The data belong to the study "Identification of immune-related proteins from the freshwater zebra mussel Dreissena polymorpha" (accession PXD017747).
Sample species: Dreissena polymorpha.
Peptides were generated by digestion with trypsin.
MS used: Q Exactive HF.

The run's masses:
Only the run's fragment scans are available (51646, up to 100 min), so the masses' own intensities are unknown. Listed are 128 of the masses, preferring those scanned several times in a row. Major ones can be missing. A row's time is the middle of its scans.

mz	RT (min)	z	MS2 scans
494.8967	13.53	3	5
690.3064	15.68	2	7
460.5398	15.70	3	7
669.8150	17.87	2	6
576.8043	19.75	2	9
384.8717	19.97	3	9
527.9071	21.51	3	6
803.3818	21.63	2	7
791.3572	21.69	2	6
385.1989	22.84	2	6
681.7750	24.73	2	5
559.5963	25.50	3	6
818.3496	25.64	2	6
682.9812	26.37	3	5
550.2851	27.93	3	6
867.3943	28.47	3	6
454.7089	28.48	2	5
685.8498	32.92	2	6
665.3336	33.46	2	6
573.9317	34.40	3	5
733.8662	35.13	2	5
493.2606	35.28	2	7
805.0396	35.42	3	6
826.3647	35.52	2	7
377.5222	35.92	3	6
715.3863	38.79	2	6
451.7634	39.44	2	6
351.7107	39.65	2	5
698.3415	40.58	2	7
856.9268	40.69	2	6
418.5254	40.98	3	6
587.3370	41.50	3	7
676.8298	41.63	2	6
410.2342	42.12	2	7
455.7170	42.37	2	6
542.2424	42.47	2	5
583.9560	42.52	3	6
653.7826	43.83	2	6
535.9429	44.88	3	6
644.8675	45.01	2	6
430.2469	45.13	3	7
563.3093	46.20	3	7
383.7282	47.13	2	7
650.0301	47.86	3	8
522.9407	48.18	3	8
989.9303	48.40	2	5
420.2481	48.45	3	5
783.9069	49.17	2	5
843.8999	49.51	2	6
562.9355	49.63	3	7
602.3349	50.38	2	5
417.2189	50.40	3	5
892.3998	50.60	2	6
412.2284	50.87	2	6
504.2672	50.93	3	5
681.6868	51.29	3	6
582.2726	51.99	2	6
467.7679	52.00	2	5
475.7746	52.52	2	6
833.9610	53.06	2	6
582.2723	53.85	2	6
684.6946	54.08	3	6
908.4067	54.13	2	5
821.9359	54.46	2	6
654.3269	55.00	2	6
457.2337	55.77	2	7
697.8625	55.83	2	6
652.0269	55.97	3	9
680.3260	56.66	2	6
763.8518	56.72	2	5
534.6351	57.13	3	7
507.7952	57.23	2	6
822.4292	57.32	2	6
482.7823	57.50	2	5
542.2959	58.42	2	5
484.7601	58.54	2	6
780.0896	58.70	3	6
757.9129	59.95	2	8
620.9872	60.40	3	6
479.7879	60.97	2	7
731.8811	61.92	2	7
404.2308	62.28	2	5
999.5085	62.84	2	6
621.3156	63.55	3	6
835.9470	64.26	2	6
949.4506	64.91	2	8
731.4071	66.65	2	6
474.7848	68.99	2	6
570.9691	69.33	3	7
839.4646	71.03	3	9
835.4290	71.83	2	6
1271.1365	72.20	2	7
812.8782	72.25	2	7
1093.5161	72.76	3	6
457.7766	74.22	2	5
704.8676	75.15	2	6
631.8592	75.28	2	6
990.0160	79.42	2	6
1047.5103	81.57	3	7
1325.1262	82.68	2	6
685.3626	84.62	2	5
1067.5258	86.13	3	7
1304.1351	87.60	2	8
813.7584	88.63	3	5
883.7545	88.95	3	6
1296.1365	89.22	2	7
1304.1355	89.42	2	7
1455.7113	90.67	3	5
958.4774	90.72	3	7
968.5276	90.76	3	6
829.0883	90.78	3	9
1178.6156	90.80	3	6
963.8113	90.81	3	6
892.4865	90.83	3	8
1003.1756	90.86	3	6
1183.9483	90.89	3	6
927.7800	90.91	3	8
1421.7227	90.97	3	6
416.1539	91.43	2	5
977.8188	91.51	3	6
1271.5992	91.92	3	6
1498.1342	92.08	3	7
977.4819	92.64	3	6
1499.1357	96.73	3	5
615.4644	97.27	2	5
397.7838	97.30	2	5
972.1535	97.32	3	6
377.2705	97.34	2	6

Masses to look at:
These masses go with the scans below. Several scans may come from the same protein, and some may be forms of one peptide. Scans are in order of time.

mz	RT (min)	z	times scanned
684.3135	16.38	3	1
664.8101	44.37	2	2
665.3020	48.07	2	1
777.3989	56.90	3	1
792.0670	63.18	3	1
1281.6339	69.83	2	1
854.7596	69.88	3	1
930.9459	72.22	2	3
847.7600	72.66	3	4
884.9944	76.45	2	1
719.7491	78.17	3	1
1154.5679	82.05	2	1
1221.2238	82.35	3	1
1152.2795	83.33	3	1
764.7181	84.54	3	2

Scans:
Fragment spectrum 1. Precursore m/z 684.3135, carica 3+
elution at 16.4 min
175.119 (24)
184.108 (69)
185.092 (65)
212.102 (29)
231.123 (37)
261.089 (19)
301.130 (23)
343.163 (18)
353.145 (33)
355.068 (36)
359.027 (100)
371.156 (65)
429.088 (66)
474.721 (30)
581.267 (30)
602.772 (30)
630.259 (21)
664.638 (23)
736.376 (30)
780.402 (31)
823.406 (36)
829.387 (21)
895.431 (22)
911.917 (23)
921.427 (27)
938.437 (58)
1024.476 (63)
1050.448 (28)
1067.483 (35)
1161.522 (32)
Proposed sequence: QTGTMEAKHEDSGTTK[+43.0058]MR 35%
From: Alpha-2-macroglobulin domain-containing protein (DPMN_187017, A0A9D4DPQ8), if the peptide is right
Peak annotations:
m/z 175.119: y1
m/z 212.102: b2-H2O
m/z 371.156: b4-NH3
m/z 602.772: y10++
m/z 630.259: b6-H2O
m/z 736.376: y6
m/z 823.406: y7
m/z 829.387: b8-H2O
m/z 938.437: y8
m/z 1050.448: y9-NH3
m/z 1067.483: y9

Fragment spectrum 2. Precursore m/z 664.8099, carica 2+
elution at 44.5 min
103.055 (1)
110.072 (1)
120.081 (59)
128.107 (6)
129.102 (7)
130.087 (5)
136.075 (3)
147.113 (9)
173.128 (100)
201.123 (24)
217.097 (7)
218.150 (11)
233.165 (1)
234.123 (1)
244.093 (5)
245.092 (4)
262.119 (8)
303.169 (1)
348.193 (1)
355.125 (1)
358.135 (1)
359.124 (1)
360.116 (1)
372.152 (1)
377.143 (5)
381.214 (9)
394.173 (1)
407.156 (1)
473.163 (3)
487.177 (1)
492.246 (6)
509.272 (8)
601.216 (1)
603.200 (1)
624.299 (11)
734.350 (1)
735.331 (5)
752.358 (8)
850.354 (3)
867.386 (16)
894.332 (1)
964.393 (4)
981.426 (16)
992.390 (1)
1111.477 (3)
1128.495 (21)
Proposed sequence: SIFNDQDQYAK 99%
From: Alpha-2-macroglobulin domain-containing protein (DPMN_187017, A0A9D4DPQ8)
Peak annotations:
m/z 120.081: imm. F
m/z 129.102: y1-H2O
m/z 130.087: y1-NH3
m/z 136.075: imm. Y
m/z 147.113: y1
m/z 173.128: a2
m/z 201.123: b2
m/z 218.150: y2
m/z 234.123: internal FN-CO
m/z 244.093: internal DQ
m/z 262.119: internal FN
m/z 348.193: b3
m/z 358.135: internal NDQ
m/z 372.152: internal QDQ
m/z 377.143: internal FND
m/z 381.214: y3
m/z 407.156: internal DQY
m/z 473.163: internal NDQD
m/z 487.177: internal DQDQ
m/z 492.246: y4-NH3
m/z 509.272: y4
m/z 624.299: y5
m/z 734.350: y6-H2O
m/z 735.331: y6-NH3
m/z 752.358: y6
m/z 850.354: y7-NH3
m/z 867.386: y7
m/z 964.393: y8-NH3
m/z 981.426: y8
m/z 1111.477: b9
m/z 1128.495: y9

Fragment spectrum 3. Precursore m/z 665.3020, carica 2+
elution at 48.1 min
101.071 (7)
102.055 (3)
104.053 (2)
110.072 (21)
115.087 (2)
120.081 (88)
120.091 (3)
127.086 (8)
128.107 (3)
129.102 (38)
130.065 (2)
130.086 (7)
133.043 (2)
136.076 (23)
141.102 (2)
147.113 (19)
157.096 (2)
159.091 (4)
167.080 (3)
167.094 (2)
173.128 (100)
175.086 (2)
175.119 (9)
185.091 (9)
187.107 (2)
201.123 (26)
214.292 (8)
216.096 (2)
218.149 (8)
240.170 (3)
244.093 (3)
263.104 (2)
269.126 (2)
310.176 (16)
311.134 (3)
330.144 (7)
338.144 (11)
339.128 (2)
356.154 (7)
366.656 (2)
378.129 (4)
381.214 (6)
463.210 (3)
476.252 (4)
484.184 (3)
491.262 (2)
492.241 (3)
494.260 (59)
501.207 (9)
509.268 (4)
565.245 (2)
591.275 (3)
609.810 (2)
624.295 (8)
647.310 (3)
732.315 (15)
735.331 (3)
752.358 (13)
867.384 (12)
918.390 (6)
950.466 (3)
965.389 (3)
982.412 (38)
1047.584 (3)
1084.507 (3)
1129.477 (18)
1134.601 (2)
Against scan 2, this peptide measures about 0.98 Da heavier. The peaks in common include that scan's b2, y1, y2, y3, y4, y5, y6 and y7. Moved by the same mass: that scan's y8 to 982.412, y9 to 1129.477.
Proposed sequence: SIFN[+0.9840]DQDQYAK 99%
From: Alpha-2-macroglobulin domain-containing protein (DPMN_187017, A0A9D4DPQ8)
Peak annotations:
m/z 101.071: imm. Q
m/z 120.081: imm. F
m/z 129.102: y1-H2O
m/z 130.086: y1-NH3
m/z 136.076: imm. Y
m/z 147.113: y1
m/z 173.128: a2
m/z 201.123: b2
m/z 216.096: internal DQ-CO
m/z 218.149: y2
m/z 244.093: internal DQ
m/z 263.104: internal FN[+0.9840]
m/z 378.129: internal FN[+0.9840]D
m/z 381.214: y3
m/z 463.210: b4
m/z 491.262: y4-H2O
m/z 492.241: y4-NH3
m/z 509.268: y4
m/z 565.245: y9++
m/z 624.295: y5
m/z 735.331: y6-NH3
m/z 752.358: y6
m/z 867.384: y7
m/z 965.389: y8-NH3
m/z 982.412: y8
m/z 1129.477: y9

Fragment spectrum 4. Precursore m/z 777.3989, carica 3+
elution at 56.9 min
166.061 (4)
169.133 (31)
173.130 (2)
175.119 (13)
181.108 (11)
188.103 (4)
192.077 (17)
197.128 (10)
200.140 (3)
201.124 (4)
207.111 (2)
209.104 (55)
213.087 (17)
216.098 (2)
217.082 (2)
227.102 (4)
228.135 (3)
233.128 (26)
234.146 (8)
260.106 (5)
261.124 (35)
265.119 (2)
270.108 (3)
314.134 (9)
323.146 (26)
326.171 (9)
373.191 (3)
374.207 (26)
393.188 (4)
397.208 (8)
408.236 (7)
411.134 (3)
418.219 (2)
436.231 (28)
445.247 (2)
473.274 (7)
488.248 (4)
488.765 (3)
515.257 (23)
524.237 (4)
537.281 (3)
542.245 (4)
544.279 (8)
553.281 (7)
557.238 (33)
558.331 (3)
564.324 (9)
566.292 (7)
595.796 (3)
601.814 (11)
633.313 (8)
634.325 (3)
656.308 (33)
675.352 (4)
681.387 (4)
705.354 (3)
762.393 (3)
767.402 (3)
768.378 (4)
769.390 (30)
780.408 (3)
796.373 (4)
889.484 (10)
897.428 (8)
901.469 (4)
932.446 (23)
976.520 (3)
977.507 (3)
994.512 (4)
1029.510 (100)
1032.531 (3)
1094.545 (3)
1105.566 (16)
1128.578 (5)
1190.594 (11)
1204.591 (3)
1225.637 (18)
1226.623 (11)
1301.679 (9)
Proposed sequence: AHNLKPDISEPVPYIVC[+57.0215]YSK 99%
From: Alpha-2-macroglobulin domain-containing protein (DPMN_187017, A0A9D4DPQ8)
Peak annotations:
m/z 169.133: internal PV-CO
m/z 173.130: internal IS-CO
m/z 181.108: a2
m/z 197.128: internal PV
m/z 200.140: internal NL-CO
m/z 201.124: internal IS
m/z 209.104: b2
m/z 213.087: internal PD
m/z 217.082: internal SE
m/z 227.102: internal EP
m/z 228.135: internal NL
m/z 233.128: internal PY-CO
m/z 234.146: y2
m/z 260.106: internal VC[+57.0215]
m/z 261.124: internal PY
m/z 314.134: internal SEP
m/z 323.146: b3
m/z 326.171: internal PDI
m/z 373.191: internal IVC[+57.0215]
m/z 374.207: internal PYI
m/z 397.208: y3
m/z 408.236: a4
m/z 411.134: internal C[+57.0215]YS
m/z 418.219: b4-H2O
m/z 436.231: b4
m/z 445.247: b8++
m/z 473.274: internal VPYI
m/z 488.765: b9++
m/z 515.257: y8++
m/z 542.245: internal PDISE
m/z 544.279: b10-H2O++
m/z 553.281: b10++
m/z 557.238: y4
m/z 564.324: b5
m/z 601.814: b11++
m/z 656.308: y5
m/z 769.390: y6
m/z 796.373: internal PYIVC[+57.0215]Y
m/z 889.484: b8
m/z 932.446: y7
m/z 976.520: b9
m/z 1029.510: y8
m/z 1105.566: b10
m/z 1128.578: y9
m/z 1225.637: y10
m/z 1301.679: b12

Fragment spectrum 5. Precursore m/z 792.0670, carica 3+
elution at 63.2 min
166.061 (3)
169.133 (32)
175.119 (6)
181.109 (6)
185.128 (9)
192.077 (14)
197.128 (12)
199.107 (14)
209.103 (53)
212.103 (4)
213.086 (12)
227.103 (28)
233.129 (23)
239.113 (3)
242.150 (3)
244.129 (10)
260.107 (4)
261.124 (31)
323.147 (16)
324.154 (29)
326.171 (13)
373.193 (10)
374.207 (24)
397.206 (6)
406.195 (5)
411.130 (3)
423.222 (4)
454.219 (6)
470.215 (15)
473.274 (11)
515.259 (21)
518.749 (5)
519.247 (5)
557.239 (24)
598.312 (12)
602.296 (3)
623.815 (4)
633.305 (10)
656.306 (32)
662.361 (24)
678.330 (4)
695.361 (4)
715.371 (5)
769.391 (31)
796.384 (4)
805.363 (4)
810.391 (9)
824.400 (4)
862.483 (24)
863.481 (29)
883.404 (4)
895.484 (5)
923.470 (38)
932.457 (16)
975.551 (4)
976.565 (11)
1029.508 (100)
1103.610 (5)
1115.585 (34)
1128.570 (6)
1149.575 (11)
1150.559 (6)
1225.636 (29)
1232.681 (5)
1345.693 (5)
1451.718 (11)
Compared with scan 4, this peptide measures about 44.00 Da heavier. Recurring here: scan 4's y4, y5, y6, y7, y8, y8++, y9 and y10. Moved by the same mass, divided by the ion's charge: scan 4's b11++ to 623.815, b12 to 1345.693.
Proposed sequence: AHNLKPDISE[+43.9898]PVPYIVC[+57.0215]YSK 80%
From: Alpha-2-macroglobulin domain-containing protein (DPMN_187017, A0A9D4DPQ8), if the peptide is right
Peak annotations:
m/z 181.109: a2
m/z 199.107: y3++
m/z 209.103: b2
m/z 323.147: b3
m/z 326.171: internal PDI
m/z 373.193: internal IVC[+57.0215]
m/z 374.207: internal PYI
m/z 397.206: y3
m/z 473.274: internal VPYI
m/z 515.259: y8++
m/z 557.239: y4
m/z 623.815: b11++
m/z 633.305: internal PYIVC[+57.0215]
m/z 656.306: y5
m/z 769.391: y6
m/z 932.457: y7
m/z 1029.508: y8
m/z 1128.570: y9
m/z 1225.636: y10
m/z 1345.693: b12

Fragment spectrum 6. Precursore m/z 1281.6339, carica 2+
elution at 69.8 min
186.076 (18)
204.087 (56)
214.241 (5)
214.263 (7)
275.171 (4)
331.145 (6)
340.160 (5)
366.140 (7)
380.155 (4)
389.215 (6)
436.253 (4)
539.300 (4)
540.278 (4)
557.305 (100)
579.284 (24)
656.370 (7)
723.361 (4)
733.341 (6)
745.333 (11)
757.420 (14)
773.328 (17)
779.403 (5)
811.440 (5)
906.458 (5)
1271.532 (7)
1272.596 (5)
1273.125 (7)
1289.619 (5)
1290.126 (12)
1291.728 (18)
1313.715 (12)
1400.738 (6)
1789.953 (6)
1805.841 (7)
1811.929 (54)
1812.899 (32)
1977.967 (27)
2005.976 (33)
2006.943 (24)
Proposed sequence: GLC[+57.0215]YGSLPGEQSPPQLVTVPANGAK with a sodium ion in place of a proton (+21.982 Da); the site is not settled 40%
From: Alpha-2-macroglobulin domain-containing protein (DPMN_187017, A0A9D4DPQ8), if the peptide is right
Peak annotations:
m/z 275.171: y3
m/z 331.145: b3
m/z 340.160: internal PANG
m/z 389.215: y4
m/z 436.253: internal PPQL
m/z 540.278: y6-NH3
m/z 557.305: y6
m/z 656.370: y7
m/z 733.341: b7-H2O
m/z 757.420: y8
m/z 906.458: y18++
m/z 1271.532: b12
m/z 1273.125: parent-NH3++
m/z 1291.728: y13
m/z 1805.841: b17
m/z 1811.929: y18
m/z 1977.967: a19
m/z 2005.976: b19

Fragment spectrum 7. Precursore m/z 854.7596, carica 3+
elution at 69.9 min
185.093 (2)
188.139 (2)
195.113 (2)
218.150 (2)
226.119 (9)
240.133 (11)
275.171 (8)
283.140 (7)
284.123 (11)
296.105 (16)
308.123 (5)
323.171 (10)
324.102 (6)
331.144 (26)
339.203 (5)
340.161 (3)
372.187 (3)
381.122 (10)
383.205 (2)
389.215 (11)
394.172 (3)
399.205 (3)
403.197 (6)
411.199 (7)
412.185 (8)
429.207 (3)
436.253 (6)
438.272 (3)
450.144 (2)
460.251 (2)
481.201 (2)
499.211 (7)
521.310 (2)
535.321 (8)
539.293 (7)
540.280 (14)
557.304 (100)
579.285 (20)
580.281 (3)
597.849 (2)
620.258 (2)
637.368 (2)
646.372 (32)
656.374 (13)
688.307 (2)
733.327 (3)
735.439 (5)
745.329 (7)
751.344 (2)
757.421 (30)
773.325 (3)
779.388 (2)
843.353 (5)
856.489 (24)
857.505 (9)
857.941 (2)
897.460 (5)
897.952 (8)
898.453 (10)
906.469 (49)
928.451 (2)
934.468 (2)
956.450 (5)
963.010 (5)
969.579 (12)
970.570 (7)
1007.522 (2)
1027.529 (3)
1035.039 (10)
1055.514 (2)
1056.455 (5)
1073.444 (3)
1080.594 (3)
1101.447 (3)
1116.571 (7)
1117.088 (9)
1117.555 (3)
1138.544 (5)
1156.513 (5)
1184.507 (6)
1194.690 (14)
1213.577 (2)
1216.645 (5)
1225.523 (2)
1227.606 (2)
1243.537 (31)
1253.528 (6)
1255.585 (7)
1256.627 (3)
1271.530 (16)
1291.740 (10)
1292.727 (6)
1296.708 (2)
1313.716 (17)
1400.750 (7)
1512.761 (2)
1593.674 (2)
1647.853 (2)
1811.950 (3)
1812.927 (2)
Proposed sequence: GLC[+57.0215]YGSLPGEQSPPQLVTVPANGAK and a sodium ion in place of a proton (+21.982 Da), position not fixed by the fragments 90%
From: Alpha-2-macroglobulin domain-containing protein (DPMN_187017, A0A9D4DPQ8)
Peak annotations:
m/z 185.093: internal SP
m/z 195.113: y4++
m/z 218.150: y2
m/z 226.119: internal PQ
m/z 275.171: y3
m/z 283.140: internal PAN
m/z 296.105: internal C[+57.0215]Y-CO
m/z 308.123: internal YGS
m/z 323.171: internal PPQ
m/z 324.102: internal C[+57.0215]Y
m/z 331.144: b3
m/z 339.203: internal PQL
m/z 340.161: internal PANG
m/z 372.187: y4-NH3
m/z 381.122: internal C[+57.0215]YG
m/z 389.215: y4
m/z 411.199: internal PANGA
m/z 436.253: internal PPQL
m/z 438.272: internal PQLV
m/z 460.251: y5
m/z 535.321: internal PPQLV
m/z 540.280: y6-NH3
m/z 557.304: y6
m/z 597.849: y12++
m/z 620.258: b6-H2O
m/z 637.368: y13-H2O++
m/z 646.372: y13++
m/z 656.374: y7
m/z 733.327: b7-H2O
m/z 751.344: b7
m/z 757.421: y8
m/z 856.489: y9
m/z 857.941: y17++
m/z 897.460: y18-H2O++
m/z 897.952: y18-NH3++
m/z 898.453: y18-NH3++ isotope
m/z 906.469: y18++
m/z 963.010: y19++
m/z 969.579: y10
m/z 1035.039: y21++
m/z 1056.455: b10
m/z 1116.571: y22++
m/z 1156.513: a11
m/z 1184.507: b11
m/z 1194.690: y12
m/z 1243.537: a12
m/z 1253.528: b12-H2O
m/z 1271.530: b12
m/z 1291.740: y13

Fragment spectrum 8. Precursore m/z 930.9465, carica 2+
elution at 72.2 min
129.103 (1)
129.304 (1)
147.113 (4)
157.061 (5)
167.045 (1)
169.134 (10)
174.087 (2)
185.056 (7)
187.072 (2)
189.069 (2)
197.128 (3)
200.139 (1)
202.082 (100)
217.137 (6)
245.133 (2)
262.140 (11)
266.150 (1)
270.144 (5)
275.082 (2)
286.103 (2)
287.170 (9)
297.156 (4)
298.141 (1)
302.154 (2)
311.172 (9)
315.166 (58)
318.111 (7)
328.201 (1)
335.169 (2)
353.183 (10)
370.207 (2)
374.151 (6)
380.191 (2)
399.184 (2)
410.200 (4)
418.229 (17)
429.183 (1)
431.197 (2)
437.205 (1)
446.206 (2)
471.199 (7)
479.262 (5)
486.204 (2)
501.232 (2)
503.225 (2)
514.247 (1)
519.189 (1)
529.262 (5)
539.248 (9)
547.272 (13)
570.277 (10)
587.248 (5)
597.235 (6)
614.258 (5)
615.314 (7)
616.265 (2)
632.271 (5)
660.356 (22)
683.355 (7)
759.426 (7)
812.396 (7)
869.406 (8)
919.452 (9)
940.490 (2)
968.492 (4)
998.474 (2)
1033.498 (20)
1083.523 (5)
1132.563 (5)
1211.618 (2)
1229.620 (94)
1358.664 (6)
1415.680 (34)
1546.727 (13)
Proposed sequence: SNLMGEPVNC[+57.0215]VLEGVDK 99%
From: Alpha-2-macroglobulin domain-containing protein (DPMN_187017, A0A9D4DPQ8)
Peak annotations:
m/z 129.103: y1-H2O
m/z 147.113: y1
m/z 169.134: internal PV-CO
m/z 174.087: a2
m/z 185.056: b2-NH3
m/z 187.072: internal GE
m/z 189.069: internal MG
m/z 197.128: internal PV
m/z 202.082: b2
m/z 217.137: internal LM-CO
m/z 245.133: internal LM
m/z 262.140: y2
m/z 275.082: internal NC[+57.0215]
m/z 287.170: a3
m/z 297.156: b3-H2O
m/z 298.141: b3-NH3
m/z 302.154: internal LMG
m/z 311.172: internal PVN
m/z 315.166: b3
m/z 318.111: internal MGE
m/z 374.151: internal VNC[+57.0215]
m/z 418.229: y4
m/z 429.183: b4-NH3
m/z 431.197: internal LMGE
m/z 446.206: b4
m/z 471.199: internal PVNC[+57.0215]
m/z 486.204: b5-NH3
m/z 503.225: b5
m/z 529.262: y5-H2O
m/z 547.272: y5
m/z 614.258: b6-H2O
m/z 615.314: y11++
m/z 632.271: b6
m/z 660.356: y6
m/z 683.355: internal PVNC[+57.0215]VL
m/z 759.426: y7
m/z 919.452: y8
m/z 1033.498: y9
m/z 1132.563: y10
m/z 1211.618: y11-H2O
m/z 1229.620: y11
m/z 1358.664: y12
m/z 1415.680: y13
m/z 1546.727: y14

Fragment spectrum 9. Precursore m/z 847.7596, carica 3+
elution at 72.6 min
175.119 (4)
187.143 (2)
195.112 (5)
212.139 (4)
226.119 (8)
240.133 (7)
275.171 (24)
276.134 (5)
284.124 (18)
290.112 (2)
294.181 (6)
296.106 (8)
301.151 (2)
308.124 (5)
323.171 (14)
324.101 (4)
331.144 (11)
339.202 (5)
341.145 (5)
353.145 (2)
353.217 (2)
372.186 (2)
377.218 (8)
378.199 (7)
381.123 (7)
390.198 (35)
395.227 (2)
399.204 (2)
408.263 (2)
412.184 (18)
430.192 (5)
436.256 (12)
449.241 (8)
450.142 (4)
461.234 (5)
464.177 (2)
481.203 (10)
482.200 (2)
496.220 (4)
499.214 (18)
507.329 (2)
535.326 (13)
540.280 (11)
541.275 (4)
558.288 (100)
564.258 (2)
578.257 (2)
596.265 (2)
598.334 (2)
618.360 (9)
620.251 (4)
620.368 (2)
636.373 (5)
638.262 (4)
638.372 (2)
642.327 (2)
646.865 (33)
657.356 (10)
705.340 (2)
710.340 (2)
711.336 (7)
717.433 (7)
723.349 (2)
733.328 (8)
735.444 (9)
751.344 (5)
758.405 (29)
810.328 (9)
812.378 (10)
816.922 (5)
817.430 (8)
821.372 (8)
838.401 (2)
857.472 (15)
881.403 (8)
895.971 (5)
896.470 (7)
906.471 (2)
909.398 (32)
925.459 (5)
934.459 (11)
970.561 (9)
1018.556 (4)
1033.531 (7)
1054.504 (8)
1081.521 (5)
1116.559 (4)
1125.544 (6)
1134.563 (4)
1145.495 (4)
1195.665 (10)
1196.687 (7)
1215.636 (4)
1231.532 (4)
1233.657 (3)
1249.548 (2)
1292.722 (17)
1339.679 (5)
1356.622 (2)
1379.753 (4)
Against scan 7, this peptide measures about 21.00 Da lighter. The peaks in common include scan 7's b3, b7 and y3. Moved by the same mass, divided by the ion's charge: scan 7's y18++ to 895.971.
Proposed sequence: GLC[+57.0215]YGSLPGEQSPPQLVTVPAN[+0.9840]GAK 99%
From: Alpha-2-macroglobulin domain-containing protein (DPMN_187017, A0A9D4DPQ8)
Peak annotations:
m/z 195.112: internal PP
m/z 226.119: internal PQ
m/z 275.171: y3
m/z 284.124: internal PGE
m/z 290.112: internal YGS-H2O
m/z 296.106: internal C[+57.0215]Y-CO
m/z 308.124: internal YGS
m/z 323.171: internal PPQ
m/z 324.101: internal C[+57.0215]Y
m/z 331.144: b3
m/z 339.202: internal PQL
m/z 341.145: internal PAN[+0.9840]G
m/z 372.186: y4-H2O
m/z 381.123: internal C[+57.0215]YG
m/z 390.198: y4
m/z 412.184: internal PGEQ
m/z 436.256: internal PPQL
m/z 461.234: y5
m/z 499.214: internal PGEQS
m/z 535.326: internal PPQLV
m/z 558.288: y6
m/z 596.265: internal PGEQSP
m/z 598.334: y12++
m/z 620.251: b6-H2O
m/z 636.373: internal PPQLVT
m/z 638.262: b6
m/z 646.865: y13++
m/z 657.356: y7
m/z 723.349: a7
m/z 733.328: b7-H2O
m/z 751.344: b7
m/z 758.405: y8
m/z 857.472: y9
m/z 895.971: y18++
m/z 896.470: y18++ isotope
m/z 970.561: y10
m/z 1145.495: b11-NH3
m/z 1195.665: y12
m/z 1231.532: b12-H2O
m/z 1249.548: b12
m/z 1292.722: y13
m/z 1379.753: y14

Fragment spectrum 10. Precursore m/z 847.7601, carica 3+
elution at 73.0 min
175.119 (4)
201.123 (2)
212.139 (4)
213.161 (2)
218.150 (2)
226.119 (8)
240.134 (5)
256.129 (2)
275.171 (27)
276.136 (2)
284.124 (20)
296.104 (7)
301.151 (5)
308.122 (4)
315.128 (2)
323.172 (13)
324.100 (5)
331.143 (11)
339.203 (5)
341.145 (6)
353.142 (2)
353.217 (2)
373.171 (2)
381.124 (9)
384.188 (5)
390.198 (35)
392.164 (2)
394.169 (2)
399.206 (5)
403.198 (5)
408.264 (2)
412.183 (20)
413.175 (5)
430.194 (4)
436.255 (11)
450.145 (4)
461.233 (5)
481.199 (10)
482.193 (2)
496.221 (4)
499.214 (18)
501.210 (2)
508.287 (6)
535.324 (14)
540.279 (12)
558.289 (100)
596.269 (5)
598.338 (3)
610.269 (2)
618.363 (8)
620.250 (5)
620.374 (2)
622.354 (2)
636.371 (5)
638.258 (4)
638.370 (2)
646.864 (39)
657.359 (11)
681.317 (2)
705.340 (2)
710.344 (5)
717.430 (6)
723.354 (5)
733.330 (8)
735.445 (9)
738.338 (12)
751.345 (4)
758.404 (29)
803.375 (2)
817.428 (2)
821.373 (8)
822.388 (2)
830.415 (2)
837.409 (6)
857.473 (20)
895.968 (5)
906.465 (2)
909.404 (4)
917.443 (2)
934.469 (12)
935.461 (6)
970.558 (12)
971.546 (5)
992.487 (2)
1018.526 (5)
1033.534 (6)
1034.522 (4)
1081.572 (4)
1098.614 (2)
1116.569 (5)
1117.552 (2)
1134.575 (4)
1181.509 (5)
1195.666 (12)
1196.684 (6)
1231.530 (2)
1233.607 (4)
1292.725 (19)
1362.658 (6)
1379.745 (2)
The same precursor as scan 9 and at about the same time. Recurring here: scan 9's y9, y10, y12, y12++, y13, y13++, y14 and y18++.
Proposed sequence: GLC[+57.0215]YGSLPGEQSPPQLVTVPAN[+0.9840]GAK 99%
From: Alpha-2-macroglobulin domain-containing protein (DPMN_187017, A0A9D4DPQ8)
Peak annotations:
m/z 201.123: y2-NH3
m/z 213.161: internal LV
m/z 218.150: y2
m/z 226.119: internal PQ
m/z 275.171: y3
m/z 284.124: internal PGE
m/z 296.104: internal C[+57.0215]Y-CO
m/z 308.122: internal YGS
m/z 315.128: internal GEQ
m/z 323.172: internal PPQ
m/z 324.100: internal C[+57.0215]Y
m/z 331.143: b3
m/z 339.203: internal PQL
m/z 341.145: internal PAN[+0.9840]G
m/z 373.171: y4-NH3
m/z 381.124: internal C[+57.0215]YG
m/z 390.198: y4
m/z 412.183: internal PGEQ
m/z 436.255: internal PPQL
m/z 461.233: y5
m/z 499.214: internal PGEQS
m/z 535.324: internal PPQLV
m/z 558.289: y6
m/z 596.269: internal PGEQSP
m/z 598.338: y12++
m/z 610.269: a6
m/z 620.250: b6-H2O
m/z 636.371: internal PPQLVT
m/z 638.258: b6
m/z 646.864: y13++
m/z 657.359: y7
m/z 723.354: a7
m/z 733.330: b7-H2O
m/z 751.345: b7
m/z 758.404: y8
m/z 857.473: y9
m/z 895.968: y18++
m/z 970.558: y10
m/z 1098.614: y11
m/z 1195.666: y12
m/z 1231.530: b12-H2O
m/z 1292.725: y13
m/z 1379.745: y14

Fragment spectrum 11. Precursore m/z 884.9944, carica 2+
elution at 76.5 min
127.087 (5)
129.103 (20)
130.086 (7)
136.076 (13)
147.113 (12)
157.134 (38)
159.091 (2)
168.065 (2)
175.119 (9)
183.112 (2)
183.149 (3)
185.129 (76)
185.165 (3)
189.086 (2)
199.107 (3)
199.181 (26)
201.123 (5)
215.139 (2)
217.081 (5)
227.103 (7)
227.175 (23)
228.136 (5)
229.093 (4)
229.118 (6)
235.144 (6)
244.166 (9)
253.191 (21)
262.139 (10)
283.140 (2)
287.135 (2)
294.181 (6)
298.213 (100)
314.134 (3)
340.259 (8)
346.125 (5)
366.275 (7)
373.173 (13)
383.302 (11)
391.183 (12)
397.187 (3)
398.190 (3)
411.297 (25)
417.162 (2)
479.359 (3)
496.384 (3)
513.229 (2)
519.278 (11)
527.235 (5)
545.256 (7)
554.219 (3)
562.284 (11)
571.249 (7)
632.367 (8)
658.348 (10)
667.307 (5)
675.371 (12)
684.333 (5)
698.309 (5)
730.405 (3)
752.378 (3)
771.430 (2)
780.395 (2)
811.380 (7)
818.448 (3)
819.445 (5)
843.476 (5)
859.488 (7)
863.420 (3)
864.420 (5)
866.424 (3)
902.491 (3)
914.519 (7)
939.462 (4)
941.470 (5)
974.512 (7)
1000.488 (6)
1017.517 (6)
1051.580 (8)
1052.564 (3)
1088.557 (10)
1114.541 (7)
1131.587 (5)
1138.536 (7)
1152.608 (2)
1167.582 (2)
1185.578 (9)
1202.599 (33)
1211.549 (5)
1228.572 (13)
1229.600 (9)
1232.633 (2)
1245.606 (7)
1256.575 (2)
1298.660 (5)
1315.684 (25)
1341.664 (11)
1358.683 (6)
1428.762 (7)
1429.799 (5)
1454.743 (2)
Proposed sequence: ALLLLNND[+57.0215]NVLKEDK 40%; alternatively ALLLLNNDNVLK[+57.0215]EDK 10%
Localization is not certain.
From: Alpha-2-macroglobulin domain-containing protein (DPMN_187017, A0A9D4DPQ8), if the peptide is right
Peak annotations (top candidate):
m/z 129.103: y1-H2O
m/z 130.086: y1-NH3
m/z 147.113: y1
m/z 157.134: a2
m/z 185.129: b2
m/z 199.181: internal LL-CO
m/z 227.175: internal LL
m/z 228.136: internal LN
m/z 229.093: internal NN
m/z 262.139: y2
m/z 298.213: b3
m/z 340.259: internal LLL
m/z 373.173: y3-H2O
m/z 383.302: a4
m/z 391.183: y3
m/z 411.297: b4
m/z 519.278: y4
m/z 632.367: y5
m/z 1000.488: y8-NH3
m/z 1017.517: y8
m/z 1114.541: y9-NH3
m/z 1228.572: y10-NH3
m/z 1245.606: y10
m/z 1341.664: y11-NH3
m/z 1358.683: y11
m/z 1454.743: y12-NH3

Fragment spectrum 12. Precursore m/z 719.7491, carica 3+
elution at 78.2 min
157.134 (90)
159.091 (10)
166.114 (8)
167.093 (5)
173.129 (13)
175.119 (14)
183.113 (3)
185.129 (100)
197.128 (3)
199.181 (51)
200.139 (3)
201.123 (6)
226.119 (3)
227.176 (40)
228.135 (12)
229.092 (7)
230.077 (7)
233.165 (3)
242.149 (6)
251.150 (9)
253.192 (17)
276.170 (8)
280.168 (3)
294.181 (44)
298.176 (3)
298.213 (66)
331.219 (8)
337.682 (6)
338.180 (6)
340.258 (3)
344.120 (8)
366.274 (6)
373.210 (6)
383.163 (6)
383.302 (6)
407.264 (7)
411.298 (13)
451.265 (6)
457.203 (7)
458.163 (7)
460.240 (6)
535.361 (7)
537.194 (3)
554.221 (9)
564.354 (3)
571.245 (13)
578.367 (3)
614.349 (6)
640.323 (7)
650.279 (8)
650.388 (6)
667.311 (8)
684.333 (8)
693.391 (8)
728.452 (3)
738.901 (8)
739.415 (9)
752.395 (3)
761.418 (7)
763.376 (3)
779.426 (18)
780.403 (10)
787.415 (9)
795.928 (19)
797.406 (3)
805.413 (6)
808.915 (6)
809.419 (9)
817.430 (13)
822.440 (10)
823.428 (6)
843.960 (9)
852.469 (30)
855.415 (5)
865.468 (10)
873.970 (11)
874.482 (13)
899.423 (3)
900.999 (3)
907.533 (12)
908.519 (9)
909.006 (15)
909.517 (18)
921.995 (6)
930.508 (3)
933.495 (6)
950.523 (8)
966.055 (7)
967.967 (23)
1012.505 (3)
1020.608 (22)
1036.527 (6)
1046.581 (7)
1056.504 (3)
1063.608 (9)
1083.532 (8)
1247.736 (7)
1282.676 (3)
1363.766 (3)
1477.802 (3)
Proposed sequence: ALLLLNND[+57.0215]NVLKEDKIFK 70%
From: Alpha-2-macroglobulin domain-containing protein (DPMN_187017, A0A9D4DPQ8), if the peptide is right
Peak annotations:
m/z 157.134: a2
m/z 185.129: b2
m/z 276.170: y2-H2O
m/z 294.181: y2
m/z 298.213: b3
m/z 340.258: internal LLL
m/z 383.302: a4
m/z 407.264: y3
m/z 411.298: b4
m/z 535.361: y4
m/z 650.388: y5
m/z 761.418: y6-H2O
m/z 779.426: y6
m/z 808.915: y13-NH3++
m/z 809.419: y13-NH3++ isotope
m/z 817.430: y13++
m/z 865.468: y14-NH3++
m/z 873.970: y14++
m/z 907.533: y7
m/z 921.995: y15-NH3++
m/z 930.508: y15++
m/z 1020.608: y8

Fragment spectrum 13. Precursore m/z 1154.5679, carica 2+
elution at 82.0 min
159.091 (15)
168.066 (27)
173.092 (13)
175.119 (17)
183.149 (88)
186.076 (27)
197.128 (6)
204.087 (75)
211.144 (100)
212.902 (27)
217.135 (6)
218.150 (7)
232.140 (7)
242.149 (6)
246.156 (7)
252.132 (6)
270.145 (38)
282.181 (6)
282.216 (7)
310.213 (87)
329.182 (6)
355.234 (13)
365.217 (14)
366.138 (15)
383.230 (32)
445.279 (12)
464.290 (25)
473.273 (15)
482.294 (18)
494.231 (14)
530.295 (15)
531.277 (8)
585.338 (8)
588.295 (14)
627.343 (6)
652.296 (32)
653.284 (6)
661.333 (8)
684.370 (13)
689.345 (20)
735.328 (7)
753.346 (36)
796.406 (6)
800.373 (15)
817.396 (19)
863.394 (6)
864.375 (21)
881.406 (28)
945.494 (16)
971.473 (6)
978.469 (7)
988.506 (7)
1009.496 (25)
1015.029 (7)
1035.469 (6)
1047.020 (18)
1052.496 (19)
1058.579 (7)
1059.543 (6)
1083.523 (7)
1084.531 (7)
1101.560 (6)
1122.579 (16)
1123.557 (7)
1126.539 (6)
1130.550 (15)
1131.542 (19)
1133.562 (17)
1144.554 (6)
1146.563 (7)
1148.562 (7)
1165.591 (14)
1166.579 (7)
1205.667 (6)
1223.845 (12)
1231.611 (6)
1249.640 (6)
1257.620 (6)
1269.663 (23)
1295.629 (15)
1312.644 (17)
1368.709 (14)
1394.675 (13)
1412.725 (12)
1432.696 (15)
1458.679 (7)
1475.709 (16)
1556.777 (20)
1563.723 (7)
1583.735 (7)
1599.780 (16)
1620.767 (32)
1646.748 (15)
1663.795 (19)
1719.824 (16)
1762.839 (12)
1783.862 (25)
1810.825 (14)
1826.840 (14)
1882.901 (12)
Proposed sequence: TAPIVYGMYFLK[+43.0058]QTGTM[+15.9949]EAK 90%
From: Alpha-2-macroglobulin domain-containing protein (DPMN_187017, A0A9D4DPQ8)
Peak annotations:
m/z 173.092: b2
m/z 218.150: y2
m/z 242.149: a3
m/z 252.132: b3-H2O
m/z 270.145: b3
m/z 282.181: internal API
m/z 310.213: internal PIV
m/z 329.182: y3-H2O
m/z 355.234: a4
m/z 365.217: b4-H2O
m/z 383.230: b4
m/z 464.290: b5-H2O
m/z 473.273: internal PIVY
m/z 482.294: b5
m/z 494.231: y4
m/z 530.295: internal PIVYG
m/z 531.277: y5-CH4SO
m/z 588.295: y6-CH4SO
m/z 627.343: b6-H2O
m/z 652.296: y6
m/z 661.333: internal PIVYGM
m/z 684.370: b7-H2O
m/z 689.345: y7-CH4SO
m/z 735.328: y7-H2O
m/z 753.346: y7
m/z 863.394: y8-H2O
m/z 864.375: y8-NH3
m/z 881.406: y8
m/z 978.469: b9-H2O
m/z 988.506: y9-CH4SO
m/z 1035.469: y9-NH3
m/z 1052.496: y9
m/z 1059.543: y18-H2O++
m/z 1122.579: parent-CH4SO++
m/z 1148.562: y10-NH3
m/z 1165.591: y10
m/z 1295.629: y11-NH3
m/z 1312.644: y11
m/z 1458.679: y12-NH3
m/z 1475.709: y12
m/z 1599.780: y14-CH4SO
m/z 1646.748: y14-NH3
m/z 1663.795: y14
m/z 1762.839: y15-CH4SO
m/z 1826.840: y15

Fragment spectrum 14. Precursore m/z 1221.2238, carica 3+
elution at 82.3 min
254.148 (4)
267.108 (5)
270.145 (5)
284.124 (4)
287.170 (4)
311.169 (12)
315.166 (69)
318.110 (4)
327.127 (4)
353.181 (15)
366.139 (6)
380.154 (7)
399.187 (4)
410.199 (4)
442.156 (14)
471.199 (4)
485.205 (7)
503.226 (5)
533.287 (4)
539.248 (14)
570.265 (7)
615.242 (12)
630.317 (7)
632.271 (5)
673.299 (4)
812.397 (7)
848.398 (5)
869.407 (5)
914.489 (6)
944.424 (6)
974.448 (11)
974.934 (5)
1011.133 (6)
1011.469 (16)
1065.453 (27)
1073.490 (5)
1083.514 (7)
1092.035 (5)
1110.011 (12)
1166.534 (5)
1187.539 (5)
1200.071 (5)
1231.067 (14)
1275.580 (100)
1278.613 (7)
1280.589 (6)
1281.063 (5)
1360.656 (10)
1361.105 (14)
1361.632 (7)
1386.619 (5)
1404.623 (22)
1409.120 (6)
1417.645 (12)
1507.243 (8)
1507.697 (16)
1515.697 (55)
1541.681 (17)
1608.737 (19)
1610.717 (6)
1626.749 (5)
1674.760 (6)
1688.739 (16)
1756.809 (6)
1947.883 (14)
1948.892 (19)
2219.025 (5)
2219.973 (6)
Against scan 8, this peptide measures about 1800.77 Da heavier. The peaks in common include scan 8's b3, b5 and b6. Shifted by that mass, divided by the ion's charge: scan 8's y1 to 1947.883 (y16 here), y4 to 2219.025 (y19 here), y11++ to 1515.697 (y26++ here).
Proposed sequence: SNLMGEPVNC[+57.0215]VLEGVDKMFHEPIGC[+57.0215]GEQ[+0.9840]NMLR 90%; alternatively SNLMGEPVNC[+57.0215]VLEGVDKMFHEPIGC[+57.0215]GEQN[+0.9840]MLR 5%
Localization is not certain.
From: Alpha-2-macroglobulin domain-containing protein (DPMN_187017, A0A9D4DPQ8)
Peak annotations (top candidate):
m/z 267.108: internal HE
m/z 284.124: internal GEP
m/z 287.170: a3
m/z 311.169: internal PVN
m/z 315.166: b3
m/z 318.110: internal MGE
m/z 471.199: internal PVNC[+57.0215]
m/z 503.226: b5
m/z 533.287: y4
m/z 615.242: b6-NH3
m/z 632.271: b6
m/z 848.398: y7
m/z 974.448: y16++
m/z 1065.453: y9
m/z 1110.011: y19++
m/z 1231.067: y21++
m/z 1275.580: y11
m/z 1280.589: y22++
m/z 1386.619: y12-H2O
m/z 1404.623: y12
m/z 1409.120: y24-NH3++
m/z 1417.645: y24++
m/z 1515.697: y26++
m/z 1541.681: y13
m/z 1608.737: y28++
m/z 1688.739: y14
m/z 1947.883: y16
m/z 1948.892: y16 isotope
m/z 2219.025: y19

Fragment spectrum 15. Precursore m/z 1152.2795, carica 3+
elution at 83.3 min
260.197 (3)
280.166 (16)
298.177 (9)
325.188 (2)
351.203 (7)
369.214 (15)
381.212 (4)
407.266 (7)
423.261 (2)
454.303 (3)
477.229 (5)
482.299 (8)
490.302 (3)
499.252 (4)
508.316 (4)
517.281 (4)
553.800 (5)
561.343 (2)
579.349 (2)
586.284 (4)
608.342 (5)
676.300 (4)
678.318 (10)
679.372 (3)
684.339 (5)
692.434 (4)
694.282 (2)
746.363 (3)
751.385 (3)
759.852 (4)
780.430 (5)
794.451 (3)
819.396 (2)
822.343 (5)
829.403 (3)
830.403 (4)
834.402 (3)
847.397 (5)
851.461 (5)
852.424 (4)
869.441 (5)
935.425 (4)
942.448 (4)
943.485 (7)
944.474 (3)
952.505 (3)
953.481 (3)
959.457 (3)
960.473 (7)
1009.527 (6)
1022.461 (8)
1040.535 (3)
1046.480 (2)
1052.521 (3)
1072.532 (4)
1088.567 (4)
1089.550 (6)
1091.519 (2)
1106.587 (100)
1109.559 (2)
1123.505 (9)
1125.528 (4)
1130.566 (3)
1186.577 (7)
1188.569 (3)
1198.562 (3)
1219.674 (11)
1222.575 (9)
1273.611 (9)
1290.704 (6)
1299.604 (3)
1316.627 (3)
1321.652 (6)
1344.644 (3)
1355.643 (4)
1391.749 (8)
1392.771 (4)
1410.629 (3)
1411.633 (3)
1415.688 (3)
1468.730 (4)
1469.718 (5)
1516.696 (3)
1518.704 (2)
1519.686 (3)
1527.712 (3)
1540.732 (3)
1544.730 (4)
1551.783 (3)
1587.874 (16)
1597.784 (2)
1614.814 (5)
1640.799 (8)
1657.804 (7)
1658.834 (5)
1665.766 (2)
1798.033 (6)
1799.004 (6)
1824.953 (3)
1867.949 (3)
Proposed sequence: LNVGDSPSVK[+43.0058]M[+15.9949]EVELPLPVTALPGTATANAYIK 90%
From: Alpha-2-macroglobulin domain-containing protein (DPMN_187017, A0A9D4DPQ8)
Peak annotations:
m/z 260.197: y2
m/z 280.166: internal PVT-H2O
m/z 298.177: internal PVT
m/z 369.214: internal PVTA
m/z 407.266: internal PLPV
m/z 423.261: y3
m/z 482.299: internal PVTAL
m/z 499.252: b5
m/z 508.316: internal PLPVT
m/z 553.800: y11++
m/z 579.349: internal PLPVTA
m/z 586.284: b6
m/z 608.342: y5
m/z 679.372: y6
m/z 780.430: y7
m/z 794.451: y16++
m/z 829.403: b15++
m/z 851.461: y8
m/z 852.424: b9-NH3
m/z 869.441: b9
m/z 952.505: y9
m/z 1009.527: y10
m/z 1040.535: b10
m/z 1088.567: y11-H2O
m/z 1089.550: y11-NH3
m/z 1106.587: y11
m/z 1109.559: b21-H2O++
m/z 1219.674: y12
m/z 1290.704: y13
m/z 1299.604: b12-NH3
m/z 1316.627: b12
m/z 1391.749: y14
m/z 1415.688: b13
m/z 1527.712: b14-NH3
m/z 1544.730: b14
m/z 1587.874: y16
m/z 1640.799: b15-NH3
m/z 1657.804: b15
m/z 1798.033: y18
m/z 1867.949: b17

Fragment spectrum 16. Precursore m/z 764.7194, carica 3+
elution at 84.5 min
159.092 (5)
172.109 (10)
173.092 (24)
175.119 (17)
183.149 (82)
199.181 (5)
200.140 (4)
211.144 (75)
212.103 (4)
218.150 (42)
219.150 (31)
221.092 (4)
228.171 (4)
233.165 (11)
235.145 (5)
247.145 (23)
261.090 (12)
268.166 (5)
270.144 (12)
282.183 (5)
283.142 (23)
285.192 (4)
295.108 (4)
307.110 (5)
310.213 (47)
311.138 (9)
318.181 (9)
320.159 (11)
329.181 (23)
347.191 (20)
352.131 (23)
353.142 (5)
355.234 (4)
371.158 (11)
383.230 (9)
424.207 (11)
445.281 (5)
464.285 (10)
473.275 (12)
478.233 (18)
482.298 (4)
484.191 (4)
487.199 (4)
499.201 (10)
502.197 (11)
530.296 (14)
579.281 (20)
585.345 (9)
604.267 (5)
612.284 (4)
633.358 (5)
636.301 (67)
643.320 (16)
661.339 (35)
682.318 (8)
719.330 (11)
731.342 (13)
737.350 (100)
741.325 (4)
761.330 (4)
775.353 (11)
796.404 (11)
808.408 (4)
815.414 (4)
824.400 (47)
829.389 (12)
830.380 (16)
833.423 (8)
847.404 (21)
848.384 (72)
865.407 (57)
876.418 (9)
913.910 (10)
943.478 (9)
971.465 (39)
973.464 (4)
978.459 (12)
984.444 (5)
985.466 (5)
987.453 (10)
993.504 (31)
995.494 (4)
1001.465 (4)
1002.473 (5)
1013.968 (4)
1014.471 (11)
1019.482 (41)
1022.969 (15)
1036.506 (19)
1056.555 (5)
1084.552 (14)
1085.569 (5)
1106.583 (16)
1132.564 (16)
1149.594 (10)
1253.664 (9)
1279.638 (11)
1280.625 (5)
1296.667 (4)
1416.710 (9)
Compared with scan 13, this peptide measures about 15.98 Da lighter. Recurring here: that scan's b2, b3, b4, b5 and y2. Shifted by that mass: that scan's y6 to 636.301, y7 to 737.350, y8 to 865.407, y9 to 1036.506, y10 to 1149.594.
Proposed sequence: TAPIVYGMYFLK[+43.0058]QTGTMEAK 90%
From: Alpha-2-macroglobulin domain-containing protein (DPMN_187017, A0A9D4DPQ8)
Peak annotations:
m/z 173.092: b2
m/z 183.149: internal PI-CO
m/z 200.140: y2-H2O
m/z 211.144: internal PI
m/z 218.150: y2
m/z 221.092: internal YG
m/z 261.090: internal ME
m/z 270.144: b3
m/z 282.183: internal API
m/z 283.142: internal YF-CO
m/z 285.192: internal LK[+43.0058]
m/z 310.213: internal PIV
m/z 311.138: internal YF
m/z 320.159: internal VYG
m/z 329.181: y3-H2O
m/z 347.191: y3
m/z 352.131: internal YGM
m/z 355.234: a4
m/z 383.230: b4
m/z 424.207: y8-H2O++
m/z 464.285: b5-H2O
m/z 473.275: internal PIVY
m/z 478.233: y4
m/z 482.298: b5
m/z 499.201: internal GMYF
m/z 530.296: internal PIVYG
m/z 579.281: y5
m/z 636.301: y6
m/z 661.339: internal PIVYGM
m/z 737.350: y7
m/z 815.414: b8-H2O
m/z 824.400: y14++
m/z 833.423: b8
m/z 847.404: y8-H2O
m/z 848.384: y8-NH3
m/z 865.407: y8
m/z 1019.482: y9-NH3
m/z 1036.506: y9
m/z 1132.564: y10-NH3
m/z 1149.594: y10
m/z 1279.638: y11-NH3
m/z 1296.667: y11

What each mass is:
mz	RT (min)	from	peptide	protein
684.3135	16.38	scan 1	QTGTMEAKHEDSGTTK[+43.0058]MR (only a guess)	Alpha-2-macroglobulin domain-containing protein (A0A9D4DPQ8), if the peptide is right
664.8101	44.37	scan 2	SIFNDQDQYAK	Alpha-2-macroglobulin domain-containing protein (A0A9D4DPQ8)
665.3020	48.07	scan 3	SIFN[+0.9840]DQDQYAK	Alpha-2-macroglobulin domain-containing protein (A0A9D4DPQ8)
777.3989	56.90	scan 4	AHNLKPDISEPVPYIVC[+57.0215]YSK	Alpha-2-macroglobulin domain-containing protein (A0A9D4DPQ8)
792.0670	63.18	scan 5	AHNLKPDISE[+43.9898]PVPYIVC[+57.0215]YSK (uncertain)	Alpha-2-macroglobulin domain-containing protein (A0A9D4DPQ8), if the peptide is right
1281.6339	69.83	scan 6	GLC[+57.0215]YGSLPGEQSPPQLVTVPANGAK + a sodium ion in place of a proton (+21.982 Da) (site open) (only a guess)	Alpha-2-macroglobulin domain-containing protein (A0A9D4DPQ8), if the peptide is right
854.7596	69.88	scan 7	GLC[+57.0215]YGSLPGEQSPPQLVTVPANGAK, carrying a sodium ion in place of a proton (+21.982 Da) at an undetermined site	Alpha-2-macroglobulin domain-containing protein (A0A9D4DPQ8)
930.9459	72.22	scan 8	SNLMGEPVNC[+57.0215]VLEGVDK	Alpha-2-macroglobulin domain-containing protein (A0A9D4DPQ8)
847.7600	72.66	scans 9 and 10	GLC[+57.0215]YGSLPGEQSPPQLVTVPAN[+0.9840]GAK	Alpha-2-macroglobulin domain-containing protein (A0A9D4DPQ8)
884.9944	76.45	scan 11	ALLLLNND[+57.0215]NVLKEDK (only a guess)	Alpha-2-macroglobulin domain-containing protein (A0A9D4DPQ8), if the peptide is right
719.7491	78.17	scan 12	ALLLLNND[+57.0215]NVLKEDKIFK (uncertain)	Alpha-2-macroglobulin domain-containing protein (A0A9D4DPQ8), if the peptide is right
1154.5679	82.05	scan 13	TAPIVYGMYFLK[+43.0058]QTGTM[+15.9949]EAK	Alpha-2-macroglobulin domain-containing protein (A0A9D4DPQ8)
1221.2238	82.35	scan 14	SNLMGEPVNC[+57.0215]VLEGVDKMFHEPIGC[+57.0215]GEQ[+0.9840]NMLR (site uncertain)	Alpha-2-macroglobulin domain-containing protein (A0A9D4DPQ8)
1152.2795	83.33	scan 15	LNVGDSPSVK[+43.0058]M[+15.9949]EVELPLPVTALPGTATANAYIK	Alpha-2-macroglobulin domain-containing protein (A0A9D4DPQ8)
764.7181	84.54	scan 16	TAPIVYGMYFLK[+43.0058]QTGTMEAK	Alpha-2-macroglobulin domain-containing protein (A0A9D4DPQ8)

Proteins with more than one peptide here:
- Scans 2, 3, 4, 7, 8, 9, 10, 13, 14, 15 and 16: 7 peptides of Alpha-2-macroglobulin domain-containing protein (DPMN_187017, A0A9D4DPQ8). These scans cover residues 282-301, 343-353, 468-492 and 567-651 of its 946 residues. Scans 1, 5, 6, 11 and 12 may belong here too.